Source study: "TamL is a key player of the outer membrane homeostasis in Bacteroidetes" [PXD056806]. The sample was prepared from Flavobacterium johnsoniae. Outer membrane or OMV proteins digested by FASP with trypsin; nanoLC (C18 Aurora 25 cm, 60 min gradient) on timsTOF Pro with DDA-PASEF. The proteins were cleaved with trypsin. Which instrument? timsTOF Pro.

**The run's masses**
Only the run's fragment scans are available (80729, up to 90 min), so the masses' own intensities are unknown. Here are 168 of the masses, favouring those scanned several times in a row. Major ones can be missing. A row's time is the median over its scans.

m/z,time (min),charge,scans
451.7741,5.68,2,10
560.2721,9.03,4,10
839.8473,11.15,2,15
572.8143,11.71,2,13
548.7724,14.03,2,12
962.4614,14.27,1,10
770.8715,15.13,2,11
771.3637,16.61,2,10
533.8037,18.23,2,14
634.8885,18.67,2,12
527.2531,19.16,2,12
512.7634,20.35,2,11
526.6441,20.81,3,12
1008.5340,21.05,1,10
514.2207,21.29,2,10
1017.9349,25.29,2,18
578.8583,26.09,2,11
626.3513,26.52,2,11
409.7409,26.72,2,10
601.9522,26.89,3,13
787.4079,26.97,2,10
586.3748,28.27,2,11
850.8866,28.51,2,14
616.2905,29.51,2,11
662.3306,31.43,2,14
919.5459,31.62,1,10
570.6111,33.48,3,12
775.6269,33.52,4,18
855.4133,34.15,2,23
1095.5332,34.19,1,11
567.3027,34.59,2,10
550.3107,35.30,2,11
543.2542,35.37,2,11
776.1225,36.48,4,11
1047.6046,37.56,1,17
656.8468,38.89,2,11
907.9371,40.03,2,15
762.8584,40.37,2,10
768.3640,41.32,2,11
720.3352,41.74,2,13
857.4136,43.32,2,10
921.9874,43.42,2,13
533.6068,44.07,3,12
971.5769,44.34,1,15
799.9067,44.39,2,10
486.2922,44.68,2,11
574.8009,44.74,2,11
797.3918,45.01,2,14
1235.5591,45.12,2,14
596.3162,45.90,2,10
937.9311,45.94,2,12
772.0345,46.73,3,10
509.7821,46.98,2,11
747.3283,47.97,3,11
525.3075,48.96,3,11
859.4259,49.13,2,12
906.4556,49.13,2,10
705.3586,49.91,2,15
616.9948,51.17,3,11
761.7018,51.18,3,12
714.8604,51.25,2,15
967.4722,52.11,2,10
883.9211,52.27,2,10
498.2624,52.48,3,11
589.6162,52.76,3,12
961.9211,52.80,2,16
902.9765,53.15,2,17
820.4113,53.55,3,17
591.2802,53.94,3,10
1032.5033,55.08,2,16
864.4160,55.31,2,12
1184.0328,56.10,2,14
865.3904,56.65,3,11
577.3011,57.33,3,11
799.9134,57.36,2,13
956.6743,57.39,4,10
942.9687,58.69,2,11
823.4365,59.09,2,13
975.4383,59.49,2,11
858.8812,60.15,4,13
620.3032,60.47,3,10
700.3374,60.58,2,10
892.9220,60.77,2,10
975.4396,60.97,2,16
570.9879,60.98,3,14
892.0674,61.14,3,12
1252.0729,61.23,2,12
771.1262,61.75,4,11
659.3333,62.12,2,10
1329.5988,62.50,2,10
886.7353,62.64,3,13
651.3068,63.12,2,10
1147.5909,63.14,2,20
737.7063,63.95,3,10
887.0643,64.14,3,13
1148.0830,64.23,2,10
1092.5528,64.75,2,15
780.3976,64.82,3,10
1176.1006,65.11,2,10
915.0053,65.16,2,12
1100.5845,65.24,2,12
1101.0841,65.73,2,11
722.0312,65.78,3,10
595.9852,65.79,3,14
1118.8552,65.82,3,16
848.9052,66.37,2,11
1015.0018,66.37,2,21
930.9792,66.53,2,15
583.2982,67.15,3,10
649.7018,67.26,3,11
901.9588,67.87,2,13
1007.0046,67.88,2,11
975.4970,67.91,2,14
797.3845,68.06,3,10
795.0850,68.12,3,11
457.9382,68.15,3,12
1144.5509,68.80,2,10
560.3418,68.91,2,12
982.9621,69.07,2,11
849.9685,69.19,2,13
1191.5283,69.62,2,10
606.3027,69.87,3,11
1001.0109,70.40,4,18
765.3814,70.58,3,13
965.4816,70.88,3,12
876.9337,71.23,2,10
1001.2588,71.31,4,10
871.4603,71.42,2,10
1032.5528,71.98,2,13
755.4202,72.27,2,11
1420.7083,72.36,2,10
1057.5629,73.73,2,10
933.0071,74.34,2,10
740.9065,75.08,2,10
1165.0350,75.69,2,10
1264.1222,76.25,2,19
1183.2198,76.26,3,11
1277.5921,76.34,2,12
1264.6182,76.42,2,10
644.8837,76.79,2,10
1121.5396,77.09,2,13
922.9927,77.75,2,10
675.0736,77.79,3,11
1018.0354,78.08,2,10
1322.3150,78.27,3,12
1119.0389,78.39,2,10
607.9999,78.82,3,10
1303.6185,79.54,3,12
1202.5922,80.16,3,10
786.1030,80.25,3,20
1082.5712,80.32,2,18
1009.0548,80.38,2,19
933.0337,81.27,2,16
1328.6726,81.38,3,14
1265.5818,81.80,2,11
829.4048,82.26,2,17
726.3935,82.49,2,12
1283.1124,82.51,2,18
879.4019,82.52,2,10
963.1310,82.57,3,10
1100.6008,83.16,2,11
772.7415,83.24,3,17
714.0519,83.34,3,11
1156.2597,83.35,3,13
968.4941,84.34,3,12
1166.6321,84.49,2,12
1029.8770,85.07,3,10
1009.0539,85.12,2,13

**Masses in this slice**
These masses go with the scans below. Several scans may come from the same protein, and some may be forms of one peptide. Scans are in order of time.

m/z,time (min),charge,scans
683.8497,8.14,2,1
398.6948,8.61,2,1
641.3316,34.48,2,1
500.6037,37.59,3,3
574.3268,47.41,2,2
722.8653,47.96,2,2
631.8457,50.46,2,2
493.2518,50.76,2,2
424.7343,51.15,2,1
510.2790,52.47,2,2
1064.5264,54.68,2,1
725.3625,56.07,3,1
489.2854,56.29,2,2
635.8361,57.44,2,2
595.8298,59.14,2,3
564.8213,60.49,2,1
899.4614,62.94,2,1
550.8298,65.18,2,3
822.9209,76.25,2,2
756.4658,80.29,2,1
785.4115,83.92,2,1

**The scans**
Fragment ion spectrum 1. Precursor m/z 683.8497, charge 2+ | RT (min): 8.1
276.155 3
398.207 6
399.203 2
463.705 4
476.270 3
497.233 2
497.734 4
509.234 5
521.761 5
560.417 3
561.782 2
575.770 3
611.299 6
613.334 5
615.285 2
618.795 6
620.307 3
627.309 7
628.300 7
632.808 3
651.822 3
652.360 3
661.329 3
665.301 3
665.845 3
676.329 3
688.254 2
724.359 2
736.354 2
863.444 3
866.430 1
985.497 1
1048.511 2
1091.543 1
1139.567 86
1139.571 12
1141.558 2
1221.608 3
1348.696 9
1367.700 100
Labelled peaks: 276.155 y2; 476.270 y4; 613.334 y5; 985.497 y8; 521.761 y9²⁺; 1139.571 y10; 627.309 y11²⁺; 497.233 b5; 1091.543 b10; 724.359 y6-H2O; 561.782 y10-NH3²⁺; 618.795 y11-NH3²⁺; 736.354 b7-H2O
Sequence: INPGDKEHTVEK, high
Protein: UDP-glucose/GDP-mannose dehydrogenase (Fjoh_0356, A5FN34)

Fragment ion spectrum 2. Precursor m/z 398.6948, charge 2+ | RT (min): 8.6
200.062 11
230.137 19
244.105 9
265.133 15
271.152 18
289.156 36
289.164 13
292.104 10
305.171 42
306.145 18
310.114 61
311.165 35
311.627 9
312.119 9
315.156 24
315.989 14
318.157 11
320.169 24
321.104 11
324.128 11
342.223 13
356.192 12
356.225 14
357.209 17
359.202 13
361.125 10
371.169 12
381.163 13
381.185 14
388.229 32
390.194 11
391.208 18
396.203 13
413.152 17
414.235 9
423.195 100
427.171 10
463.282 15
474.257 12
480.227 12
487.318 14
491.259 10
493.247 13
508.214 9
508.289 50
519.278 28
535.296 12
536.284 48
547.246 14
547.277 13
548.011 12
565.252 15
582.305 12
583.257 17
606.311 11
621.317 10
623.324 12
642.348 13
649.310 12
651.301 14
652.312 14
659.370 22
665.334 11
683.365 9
Labelled peaks: 390.194 y3; 649.310 y6; 306.145 b3
Sequence: FTGTENK, fairly high
Protein: L-aspartate oxidase (BKM63_19600, A0A1J7BNK1)
Probable second peptide in the scan: HGDLLNK, 2+, precursor 398.72. Ions: 310.114 b3; 423.195 b4; 536.284 b5; 659.370 y6

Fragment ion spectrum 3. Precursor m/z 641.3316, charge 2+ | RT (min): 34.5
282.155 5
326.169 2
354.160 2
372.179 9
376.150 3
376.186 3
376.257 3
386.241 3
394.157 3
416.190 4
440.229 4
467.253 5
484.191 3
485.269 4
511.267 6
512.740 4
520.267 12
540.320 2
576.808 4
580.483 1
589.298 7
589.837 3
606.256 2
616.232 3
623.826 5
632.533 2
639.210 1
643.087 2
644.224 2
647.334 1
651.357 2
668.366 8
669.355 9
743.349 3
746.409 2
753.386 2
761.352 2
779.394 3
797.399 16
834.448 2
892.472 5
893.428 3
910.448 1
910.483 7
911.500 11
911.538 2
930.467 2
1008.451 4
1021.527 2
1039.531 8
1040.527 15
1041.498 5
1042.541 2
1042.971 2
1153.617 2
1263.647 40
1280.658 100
Labelled peaks: 376.257 y3; 668.366 y5; 797.399 y6; 910.483 y7; 1039.531 y8; 520.267 y8²⁺; 576.808 y9²⁺; 372.179 b3; 485.269 b4; 743.349 b6; 326.169 y5-NH3²⁺; 779.394 y6-H2O; 892.472 y7-H2O; 1021.527 y8-H2O; 511.267 y8-H2O²⁺; 354.160 b3-H2O; 467.253 b4-H2O
Sequence: EIELEEYTKK, high
Protein: Glutamine synthetase, catalytic region (Fjoh_2345, A5FHE2)

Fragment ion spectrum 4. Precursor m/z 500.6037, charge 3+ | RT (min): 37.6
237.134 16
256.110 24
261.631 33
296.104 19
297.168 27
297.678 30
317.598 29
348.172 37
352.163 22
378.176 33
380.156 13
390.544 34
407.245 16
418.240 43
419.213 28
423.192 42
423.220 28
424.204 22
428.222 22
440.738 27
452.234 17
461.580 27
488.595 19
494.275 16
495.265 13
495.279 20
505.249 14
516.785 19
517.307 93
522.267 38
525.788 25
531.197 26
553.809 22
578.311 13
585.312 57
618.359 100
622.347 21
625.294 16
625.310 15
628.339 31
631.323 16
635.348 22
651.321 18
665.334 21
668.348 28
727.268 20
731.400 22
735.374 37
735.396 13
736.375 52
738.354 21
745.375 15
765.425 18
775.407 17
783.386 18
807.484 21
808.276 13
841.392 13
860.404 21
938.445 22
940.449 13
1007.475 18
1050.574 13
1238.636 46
Labelled peaks: 418.240 y3; 517.307 y4; 618.359 y5; 765.425 y6; 522.267 b5; 735.374 b7; 585.312 y10-NH3²⁺; 668.348 b12-H2O²⁺; 494.275 a5; 352.163 int DVH
Sequence: VDVHAVNFTVDRK, fairly high
Protein: Ribosomal subunit interface protein (BKM63_10800, A0A1J7BU74)

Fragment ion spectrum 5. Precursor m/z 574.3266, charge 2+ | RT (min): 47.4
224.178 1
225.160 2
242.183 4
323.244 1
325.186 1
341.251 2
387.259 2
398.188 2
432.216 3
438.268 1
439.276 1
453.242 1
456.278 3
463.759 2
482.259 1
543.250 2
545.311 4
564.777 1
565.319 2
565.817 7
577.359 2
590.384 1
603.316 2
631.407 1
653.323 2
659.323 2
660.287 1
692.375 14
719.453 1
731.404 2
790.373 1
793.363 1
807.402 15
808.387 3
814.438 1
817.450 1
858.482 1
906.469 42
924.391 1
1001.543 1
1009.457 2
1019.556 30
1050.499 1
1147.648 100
Labelled peaks: 432.216 y3; 545.311 y4; 692.375 y5; 807.402 y6; 906.469 y7; 1019.556 y8; 242.183 b2; 341.251 b3; 456.278 b4; 790.373 y6-NH3; 1001.543 y8-H2O; 224.178 b2-H2O; 225.160 b2-NH3; 323.244 b3-H2O; 438.268 b4-H2O; 565.319 parent-H2O²⁺; 565.817 parent-NH3²⁺; 1147.648 parent
Sequence: KLVDFIQER, high
Protein: Ribosomal subunit interface protein (BKM63_10800, A0A1J7BU74)

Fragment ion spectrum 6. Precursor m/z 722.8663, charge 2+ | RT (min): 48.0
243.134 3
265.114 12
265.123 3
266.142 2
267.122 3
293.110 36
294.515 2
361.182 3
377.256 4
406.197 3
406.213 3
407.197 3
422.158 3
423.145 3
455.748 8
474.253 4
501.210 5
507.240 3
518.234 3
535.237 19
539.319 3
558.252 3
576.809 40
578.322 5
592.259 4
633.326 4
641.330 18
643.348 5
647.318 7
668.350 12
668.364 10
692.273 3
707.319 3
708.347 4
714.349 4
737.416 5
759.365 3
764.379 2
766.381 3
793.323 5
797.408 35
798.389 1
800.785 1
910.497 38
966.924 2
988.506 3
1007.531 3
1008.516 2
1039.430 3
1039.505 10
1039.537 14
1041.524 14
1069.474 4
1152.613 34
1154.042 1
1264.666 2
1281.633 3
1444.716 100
Compared with scan 3, this peptide measures about 163.07 Da heavier. Recurring here: scan 3's y5, y6, y7, y8 and y9²⁺. Moved by the same mass: scan 3's b3 to 535.237 (b4 here), y3 to 539.319 (y4 here).
Labelled peaks: 539.319 y4; 668.364 y5; 797.408 y6; 910.497 y7; 455.748 y7²⁺; 1039.537 y8; 1152.613 y9; 576.809 y9²⁺; 1281.633 y10; 641.330 y10²⁺; 293.110 b2; 406.197 b3; 535.237 b4; 1069.474 b8; 759.365 b6-H2O; 265.123 a2; 714.349 parent-NH3²⁺; 1444.716 parent; 243.134 int EI; 422.158 int EEY
Sequence: YEIELEEYTKK, high
Protein: Glutamine synthetase, catalytic region (Fjoh_2345, A5FHE2)

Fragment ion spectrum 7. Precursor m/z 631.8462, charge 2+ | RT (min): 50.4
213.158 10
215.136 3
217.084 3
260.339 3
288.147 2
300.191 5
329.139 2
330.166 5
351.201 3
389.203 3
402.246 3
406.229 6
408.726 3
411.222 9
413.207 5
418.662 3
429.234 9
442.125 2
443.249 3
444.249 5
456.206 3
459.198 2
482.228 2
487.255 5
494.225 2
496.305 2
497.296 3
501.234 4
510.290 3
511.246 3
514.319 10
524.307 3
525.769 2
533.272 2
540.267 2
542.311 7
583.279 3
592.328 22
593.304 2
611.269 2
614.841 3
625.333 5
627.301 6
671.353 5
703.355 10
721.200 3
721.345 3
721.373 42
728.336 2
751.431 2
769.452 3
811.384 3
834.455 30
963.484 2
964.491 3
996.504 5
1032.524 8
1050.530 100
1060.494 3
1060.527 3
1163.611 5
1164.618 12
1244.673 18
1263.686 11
Labelled peaks: 406.229 y4; 592.328 y6; 721.373 y7; 834.455 y8; 963.484 y9; 1050.530 y10; 525.769 y10²⁺; 1163.611 y11; 213.158 b2; 300.191 b3; 429.234 b4; 542.311 b5; 671.353 b6; 389.203 y4-NH3; 703.355 y7-H2O; 408.726 y8-H2O²⁺; 1032.524 y10-H2O; 411.222 b4-H2O; 524.307 b5-H2O; 514.319 a5; 330.166 int LSE; 443.249 int LSEL
Sequence: VLSELESVTTGK, high
Protein: Glutamine synthetase, catalytic region (Fjoh_2345, A5FHE2)

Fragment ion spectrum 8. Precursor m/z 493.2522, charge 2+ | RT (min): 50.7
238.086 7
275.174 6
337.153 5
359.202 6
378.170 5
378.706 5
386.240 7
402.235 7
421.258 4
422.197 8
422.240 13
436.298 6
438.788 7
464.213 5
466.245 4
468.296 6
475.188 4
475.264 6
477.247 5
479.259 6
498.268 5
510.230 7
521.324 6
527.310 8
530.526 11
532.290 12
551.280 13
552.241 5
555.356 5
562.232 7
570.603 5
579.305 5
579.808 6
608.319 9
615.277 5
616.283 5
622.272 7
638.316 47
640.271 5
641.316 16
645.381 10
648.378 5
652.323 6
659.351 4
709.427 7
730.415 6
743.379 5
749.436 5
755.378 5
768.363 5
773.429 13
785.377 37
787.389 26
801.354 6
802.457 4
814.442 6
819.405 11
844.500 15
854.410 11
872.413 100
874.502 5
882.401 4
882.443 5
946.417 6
Labelled peaks: 275.174 y2; 422.240 y3; 551.280 y4; 638.316 y5; 785.377 y6; 872.413 y7; 768.363 y6-NH3; 854.410 y7-H2O
Sequence: LSFSEFQK, high
Protein: UDP-glucose/GDP-mannose dehydrogenase (Fjoh_0356, A5FN34)

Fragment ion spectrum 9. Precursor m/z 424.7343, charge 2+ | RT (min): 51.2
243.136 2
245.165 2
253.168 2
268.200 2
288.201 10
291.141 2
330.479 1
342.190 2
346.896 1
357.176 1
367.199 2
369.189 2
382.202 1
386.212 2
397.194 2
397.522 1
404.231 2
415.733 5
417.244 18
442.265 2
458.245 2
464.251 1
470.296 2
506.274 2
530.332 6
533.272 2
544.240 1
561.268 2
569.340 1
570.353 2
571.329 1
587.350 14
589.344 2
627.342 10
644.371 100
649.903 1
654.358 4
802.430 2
Labelled peaks: 288.201 y2; 587.350 y5; 644.371 y6; 561.268 b6; 569.340 y5-H2O; 627.342 y6-NH3; 342.190 y7-H2O²⁺; 533.272 a6; 415.733 parent-H2O²⁺; 357.176 int GEGI
Sequence: FGGEGIIR, fairly high
Protein: Putative membrane protein (SAMN05444388_101250, A0A1M5G5D1)

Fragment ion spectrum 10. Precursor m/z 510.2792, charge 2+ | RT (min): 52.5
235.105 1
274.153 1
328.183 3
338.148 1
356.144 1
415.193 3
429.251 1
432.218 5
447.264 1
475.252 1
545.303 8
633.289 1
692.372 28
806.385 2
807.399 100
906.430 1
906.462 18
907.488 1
Compared with scan 5, this peptide measures about 128.09 Da lighter. Shared peaks include that scan's y3, y4, y5, y6 and y7. Shifted by that mass: scan 5's b4 to 328.183 (b3 here).
Labelled peaks: 432.218 y3; 545.303 y4; 692.372 y5; 807.399 y6; 906.462 y7; 328.183 b3; 475.252 b4; 415.193 y3-NH3
Sequence: LVDFIQER, high
Protein: Ribosomal subunit interface protein (BKM63_10800, A0A1J7BU74)

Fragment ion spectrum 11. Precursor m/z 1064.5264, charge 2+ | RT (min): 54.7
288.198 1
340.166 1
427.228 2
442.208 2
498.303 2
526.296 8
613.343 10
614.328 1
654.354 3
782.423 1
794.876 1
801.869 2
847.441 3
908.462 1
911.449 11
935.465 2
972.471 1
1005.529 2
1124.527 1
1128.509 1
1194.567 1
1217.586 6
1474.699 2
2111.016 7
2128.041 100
Labelled peaks: 288.198 y2; 613.343 y6; 847.441 y8; 1005.529 y10; 1217.586 y12; 1474.699 y14; 801.869 y15²⁺; 427.228 b5; 526.296 b6; 654.354 b7; 782.423 b8; 911.449 b9; 1194.567 b12; 498.303 a6; 2128.041 parent
Sequence: GGAQLVQQEPDASSFPNGGIR, high
Protein: Glutamine synthetase, catalytic region (Fjoh_2345, A5FHE2)

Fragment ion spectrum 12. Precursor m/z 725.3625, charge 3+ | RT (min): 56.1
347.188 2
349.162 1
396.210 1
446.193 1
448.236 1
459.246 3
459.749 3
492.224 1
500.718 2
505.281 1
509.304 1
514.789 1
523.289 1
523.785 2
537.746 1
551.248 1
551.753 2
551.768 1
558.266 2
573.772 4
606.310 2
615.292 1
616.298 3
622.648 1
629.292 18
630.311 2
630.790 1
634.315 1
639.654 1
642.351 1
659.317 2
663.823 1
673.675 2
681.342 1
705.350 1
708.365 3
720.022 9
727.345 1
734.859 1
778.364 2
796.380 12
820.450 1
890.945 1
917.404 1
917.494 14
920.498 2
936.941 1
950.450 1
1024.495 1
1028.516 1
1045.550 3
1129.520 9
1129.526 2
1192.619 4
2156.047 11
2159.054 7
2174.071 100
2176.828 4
Labelled peaks: 347.188 y3; 448.236 y4; 606.310 y6; 820.450 y8; 917.494 y9; 459.246 y9²⁺; 1045.550 y10; 523.289 y10²⁺; 1192.619 y11; 558.266 b5; 659.317 b6; 796.380 b7; 1129.520 b9; 629.292 b10²⁺; 1028.516 y10-NH3; 681.342 y12-NH3²⁺; 950.450 y16-NH3²⁺; 778.364 b7-H2O; 2174.071 parent
Sequence: GVTHYTHWFQPLTGTTAEK, high
Protein: Glutamine synthetase, catalytic region (Fjoh_2345, A5FHE2)

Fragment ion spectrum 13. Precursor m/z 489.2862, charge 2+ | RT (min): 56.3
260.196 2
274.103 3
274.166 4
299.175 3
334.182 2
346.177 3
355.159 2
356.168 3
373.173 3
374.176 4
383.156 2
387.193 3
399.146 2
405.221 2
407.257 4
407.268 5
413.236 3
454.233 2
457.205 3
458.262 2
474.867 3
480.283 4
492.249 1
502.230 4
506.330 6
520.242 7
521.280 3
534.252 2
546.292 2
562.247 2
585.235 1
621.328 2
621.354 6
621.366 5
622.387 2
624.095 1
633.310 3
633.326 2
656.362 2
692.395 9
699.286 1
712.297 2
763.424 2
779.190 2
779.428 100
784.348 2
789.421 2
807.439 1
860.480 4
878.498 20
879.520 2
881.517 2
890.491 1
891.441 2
Labelled peaks: 260.196 y2; 407.268 y3; 506.330 y4; 621.366 y5; 692.395 y6; 779.428 y7; 878.498 y8; 860.480 y8-H2O; 454.233 b5-H2O; 480.283 parent-H2O²⁺; 274.103 int SAD; 373.173 int VSAD
Sequence: VVSADVFLK, high
Protein: Ribosomal subunit interface protein (BKM63_10800, A0A1J7BU74)

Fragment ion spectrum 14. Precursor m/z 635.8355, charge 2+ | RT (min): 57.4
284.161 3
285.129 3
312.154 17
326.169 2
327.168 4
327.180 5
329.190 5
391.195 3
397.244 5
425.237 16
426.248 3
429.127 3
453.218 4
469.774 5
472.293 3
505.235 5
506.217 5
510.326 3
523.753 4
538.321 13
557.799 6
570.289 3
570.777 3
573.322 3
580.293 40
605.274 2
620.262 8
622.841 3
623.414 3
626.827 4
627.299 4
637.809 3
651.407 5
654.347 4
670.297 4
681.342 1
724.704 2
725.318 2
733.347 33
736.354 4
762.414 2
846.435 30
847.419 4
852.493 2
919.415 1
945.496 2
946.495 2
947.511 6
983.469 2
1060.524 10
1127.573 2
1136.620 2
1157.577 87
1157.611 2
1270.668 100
Labelled peaks: 391.195 y3; 505.235 y4; 620.262 y5; 733.347 y6; 846.435 y7; 945.496 y8; 1060.524 y9; 1157.577 y10; 326.169 b3; 425.237 b4; 538.321 b5; 651.407 b6; 570.289 y10-H2O²⁺; 570.777 y10-NH3²⁺; 397.244 a4; 510.326 a5; 623.414 a6; 626.827 parent-H2O²⁺; 1270.668 parent; 312.154 int PDV; 946.495 y8 13C
Sequence: IPDVLLDNTDR, high
Protein: Glutamine synthetase, catalytic region (Fjoh_2345, A5FHE2)

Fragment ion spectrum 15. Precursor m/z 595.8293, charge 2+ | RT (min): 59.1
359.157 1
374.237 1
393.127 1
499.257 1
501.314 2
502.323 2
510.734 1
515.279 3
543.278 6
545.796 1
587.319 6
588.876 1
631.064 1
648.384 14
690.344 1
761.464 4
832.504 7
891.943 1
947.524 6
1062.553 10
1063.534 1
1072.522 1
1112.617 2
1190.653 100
Labelled peaks: 501.314 y4; 648.384 y5; 761.464 y6; 832.504 y7; 947.524 y8; 1062.553 y9; 359.157 b3; 543.278 b5; 690.344 b6; 515.279 a5; 587.319 parent-NH3²⁺; 1190.653 parent
Sequence: KDDAIFNVLR, high
Protein: Glutamine synthetase, catalytic region (Fjoh_2345, A5FHE2)

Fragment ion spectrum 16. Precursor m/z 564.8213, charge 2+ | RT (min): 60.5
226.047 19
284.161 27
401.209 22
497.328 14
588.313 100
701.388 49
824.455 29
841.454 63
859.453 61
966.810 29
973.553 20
Labelled peaks: 588.313 y5; 701.388 y6; 859.453 y8; 841.454 b9
Sequence: GVLGTIADNRL, fairly high
Protein: UDP-glucose/GDP-mannose dehydrogenase (Fjoh_0356, A5FN34)

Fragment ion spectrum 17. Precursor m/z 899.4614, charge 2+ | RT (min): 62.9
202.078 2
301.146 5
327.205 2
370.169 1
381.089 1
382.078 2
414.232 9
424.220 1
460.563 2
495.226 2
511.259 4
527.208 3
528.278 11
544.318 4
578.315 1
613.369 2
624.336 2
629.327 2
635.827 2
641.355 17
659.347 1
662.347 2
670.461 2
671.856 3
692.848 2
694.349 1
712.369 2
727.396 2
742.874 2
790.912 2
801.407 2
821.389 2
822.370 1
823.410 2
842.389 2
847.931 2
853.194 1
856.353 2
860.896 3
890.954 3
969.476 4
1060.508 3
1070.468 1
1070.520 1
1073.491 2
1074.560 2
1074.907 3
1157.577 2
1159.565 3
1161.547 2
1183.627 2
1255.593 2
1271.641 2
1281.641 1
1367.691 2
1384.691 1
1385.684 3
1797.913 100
Labelled peaks: 544.318 y5; 659.347 y6; 969.476 y8; 1070.520 y9; 1157.577 y10; 635.827 y11²⁺; 1384.691 y12; 692.848 y12²⁺; 301.146 b3; 414.232 b4; 528.278 b5; 641.355 b6; 511.259 b5-NH3; 624.336 b6-NH3; 613.369 a6; 890.954 parent-NH3²⁺; 1797.913 parent
Sequence: SNVLNLSTFYDGSRPK, high
Protein: ATP-dependent endonuclease of the OLD family-like protein (Fjoh_3655, A5FDQ0)

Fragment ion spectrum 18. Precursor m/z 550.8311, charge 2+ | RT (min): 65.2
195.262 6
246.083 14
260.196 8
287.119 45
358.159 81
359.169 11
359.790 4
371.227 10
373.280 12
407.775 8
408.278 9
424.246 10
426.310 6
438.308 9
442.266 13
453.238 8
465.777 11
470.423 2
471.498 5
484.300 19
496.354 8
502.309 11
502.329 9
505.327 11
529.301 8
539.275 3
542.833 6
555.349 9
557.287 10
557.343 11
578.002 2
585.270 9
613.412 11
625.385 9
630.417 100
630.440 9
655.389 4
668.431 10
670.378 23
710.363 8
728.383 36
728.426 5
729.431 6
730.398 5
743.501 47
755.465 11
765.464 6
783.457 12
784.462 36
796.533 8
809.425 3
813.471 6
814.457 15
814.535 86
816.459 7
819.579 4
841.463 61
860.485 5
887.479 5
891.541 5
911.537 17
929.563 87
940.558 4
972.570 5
Labelled peaks: 260.196 y2; 373.280 y3; 630.417 y6; 743.501 y7; 358.159 b3; 728.383 b7; 841.463 b8; 453.238 b4-H2O; 710.363 b7-H2O; 813.471 a8; 371.227 int IISG
Sequence: EDLIISGLLK, medium
Protein: AraC family transcriptional regulator (BKM63_15995, A0A1J7CL79), if the peptide is right

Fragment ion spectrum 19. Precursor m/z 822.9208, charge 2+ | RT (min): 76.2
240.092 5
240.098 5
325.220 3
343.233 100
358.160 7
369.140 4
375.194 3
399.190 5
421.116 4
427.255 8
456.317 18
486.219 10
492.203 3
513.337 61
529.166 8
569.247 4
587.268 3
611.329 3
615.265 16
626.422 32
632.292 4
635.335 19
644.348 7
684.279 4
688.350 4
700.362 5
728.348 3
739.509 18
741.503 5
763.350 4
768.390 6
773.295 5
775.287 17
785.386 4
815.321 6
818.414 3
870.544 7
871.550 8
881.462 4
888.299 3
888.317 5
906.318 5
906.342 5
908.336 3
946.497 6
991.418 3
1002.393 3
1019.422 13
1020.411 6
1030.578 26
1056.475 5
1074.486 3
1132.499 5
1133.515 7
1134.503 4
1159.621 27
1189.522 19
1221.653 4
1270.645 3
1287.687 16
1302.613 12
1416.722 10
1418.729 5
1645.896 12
Labelled peaks: 343.233 y3; 456.317 y4; 513.337 y5; 626.422 y6; 739.509 y7; 870.544 y8; 1030.578 y9; 1159.621 y10; 1287.687 y11; 644.348 y11²⁺; 1416.722 y12; 358.160 b3; 486.219 b4; 615.265 b5; 775.287 b6; 906.342 b7; 1019.422 b8; 1132.499 b9; 1189.522 b10; 1302.613 b11; 325.220 y3-H2O; 1270.645 y11-NH3; 635.335 y11-H2O²⁺; 700.362 y12-NH3²⁺; 888.317 b7-H2O; 1002.393 b8-NH3; 587.268 a5; 991.418 a8; 871.550 y8 13C
Sequence: DLEQEC(cam)MLLGIPVK, high
Protein: Glutamine synthetase, catalytic region (Fjoh_2345, A5FHE2)

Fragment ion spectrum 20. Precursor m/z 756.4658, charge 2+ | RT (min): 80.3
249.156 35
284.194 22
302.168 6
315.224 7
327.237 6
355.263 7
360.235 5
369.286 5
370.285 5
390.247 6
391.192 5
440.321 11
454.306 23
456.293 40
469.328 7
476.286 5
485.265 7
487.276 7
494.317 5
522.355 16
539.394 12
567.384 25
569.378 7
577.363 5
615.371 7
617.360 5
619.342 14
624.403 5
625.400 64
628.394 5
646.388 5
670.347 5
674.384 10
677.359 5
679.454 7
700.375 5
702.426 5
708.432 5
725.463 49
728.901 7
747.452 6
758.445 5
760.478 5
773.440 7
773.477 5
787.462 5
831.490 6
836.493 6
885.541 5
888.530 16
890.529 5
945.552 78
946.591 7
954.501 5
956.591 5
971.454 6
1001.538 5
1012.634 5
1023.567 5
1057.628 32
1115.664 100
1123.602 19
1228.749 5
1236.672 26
Labelled peaks: 456.293 y4; 569.378 y5; 725.463 y7; 888.530 y8; 945.552 y9; 1115.664 y11; 1228.749 y12; 284.194 b3; 454.306 b5; 567.384 b6; 624.403 b7; 787.462 b8; 708.432 y7-NH3; 539.394 a6; 747.452 parent-H2O²⁺
Sequence: IAVIGLGYVGLPLAR, high
Protein: UDP-glucose/GDP-mannose dehydrogenase (Fjoh_0356, A5FN34)

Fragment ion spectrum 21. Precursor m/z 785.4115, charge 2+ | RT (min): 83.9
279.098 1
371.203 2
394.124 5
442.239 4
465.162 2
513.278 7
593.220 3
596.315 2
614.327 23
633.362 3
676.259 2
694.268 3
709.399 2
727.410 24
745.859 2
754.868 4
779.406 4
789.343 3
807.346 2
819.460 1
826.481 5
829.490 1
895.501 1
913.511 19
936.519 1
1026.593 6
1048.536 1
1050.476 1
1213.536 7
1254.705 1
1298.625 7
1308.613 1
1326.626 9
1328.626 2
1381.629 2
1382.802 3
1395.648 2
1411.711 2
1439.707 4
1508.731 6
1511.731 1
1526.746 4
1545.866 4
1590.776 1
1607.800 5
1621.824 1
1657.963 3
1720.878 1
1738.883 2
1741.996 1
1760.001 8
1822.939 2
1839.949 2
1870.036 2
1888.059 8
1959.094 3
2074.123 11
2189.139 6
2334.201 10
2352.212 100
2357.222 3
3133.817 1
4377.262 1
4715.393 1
Labelled peaks: none made
Sequence: unknown
A peptide near this m/z would explain some peaks: YDDAQTIYKDLLSVLTAASHK, 3+, precursor 784.74. Ions: 279.098 b2; 371.203 y3; 394.124 b3; 442.239 y4; 465.162 b4; 513.278 y5; 593.220 b5; 614.327 y6; 694.268 b6; 727.410 y7; 826.481 y8; 913.511 y9; 1026.593 y10; 1213.536 b10; 1254.705 y12; 1326.626 b11; 1382.802 y13; 1439.707 b12; 1526.746 b13; 1545.866 y14; 1738.883 b15; 1760.001 y16; 1839.949 b16; 1888.059 y17; 1959.094 y18; 2074.123 y19; 2189.139 y20

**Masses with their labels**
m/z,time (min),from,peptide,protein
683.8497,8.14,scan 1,INPGDKEHTVEK,UDP-glucose/GDP-mannose dehydrogenase (A5FN34)
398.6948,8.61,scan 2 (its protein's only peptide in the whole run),FTGTENK,L-aspartate oxidase (A0A1J7BNK1) (rests on one peptide)
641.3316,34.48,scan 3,EIELEEYTKK,"Glutamine synthetase, catalytic region (A5FHE2)"
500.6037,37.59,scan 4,VDVHAVNFTVDRK,Ribosomal subunit interface protein (A0A1J7BU74)
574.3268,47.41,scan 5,KLVDFIQER,Ribosomal subunit interface protein (A0A1J7BU74)
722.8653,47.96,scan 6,YEIELEEYTKK,"Glutamine synthetase, catalytic region (A5FHE2)"
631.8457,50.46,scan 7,VLSELESVTTGK,"Glutamine synthetase, catalytic region (A5FHE2)"
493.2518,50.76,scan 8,LSFSEFQK,UDP-glucose/GDP-mannose dehydrogenase (A5FN34)
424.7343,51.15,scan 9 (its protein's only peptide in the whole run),FGGEGIIR,Putative membrane protein (A0A1M5G5D1) (rests on one peptide)
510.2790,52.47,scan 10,LVDFIQER,Ribosomal subunit interface protein (A0A1J7BU74)
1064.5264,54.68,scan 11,GGAQLVQQEPDASSFPNGGIR,"Glutamine synthetase, catalytic region (A5FHE2)"
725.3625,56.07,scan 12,GVTHYTHWFQPLTGTTAEK,"Glutamine synthetase, catalytic region (A5FHE2)"
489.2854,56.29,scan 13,VVSADVFLK,Ribosomal subunit interface protein (A0A1J7BU74)
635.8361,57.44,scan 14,IPDVLLDNTDR,"Glutamine synthetase, catalytic region (A5FHE2)"
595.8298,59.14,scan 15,KDDAIFNVLR,"Glutamine synthetase, catalytic region (A5FHE2)"
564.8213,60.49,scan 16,GVLGTIADNRL,UDP-glucose/GDP-mannose dehydrogenase (A5FN34)
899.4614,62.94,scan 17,SNVLNLSTFYDGSRPK,ATP-dependent endonuclease of the OLD family-like protein (A5FDQ0)
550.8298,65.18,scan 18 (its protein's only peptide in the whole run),EDLIISGLLK (uncertain),"AraC family transcriptional regulator (A0A1J7CL79), if the peptide is right (rests on one peptide)"
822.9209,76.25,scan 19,DLEQEC(cam)MLLGIPVK,"Glutamine synthetase, catalytic region (A5FHE2)"
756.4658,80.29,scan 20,IAVIGLGYVGLPLAR,UDP-glucose/GDP-mannose dehydrogenase (A5FN34)
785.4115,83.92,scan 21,unknown,-

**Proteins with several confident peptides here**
- Scans 1, 8, 16 and 20: 4 peptides of UDP-glucose/GDP-mannose dehydrogenase (Fjoh_0356, A5FN34). These scans cover residues 9-23, 164-175, 402-409 and 419-429 of its 429 residues.
- Scans 3, 6, 7, 11, 12, 14, 15 and 19: 8 peptides of Glutamine synthetase, catalytic region (Fjoh_2345, A5FHE2). These scans cover residues 82-100, 119-139, 268-281, 420-431, 448-458, 515-524 and 590-600 of its 729 residues.
- Scans 4, 5, 10 and 13: 4 peptides of Ribosomal subunit interface protein (BKM63_10800, A0A1J7BU74). These scans cover residues 3-23 and 34-42 of its 100 residues.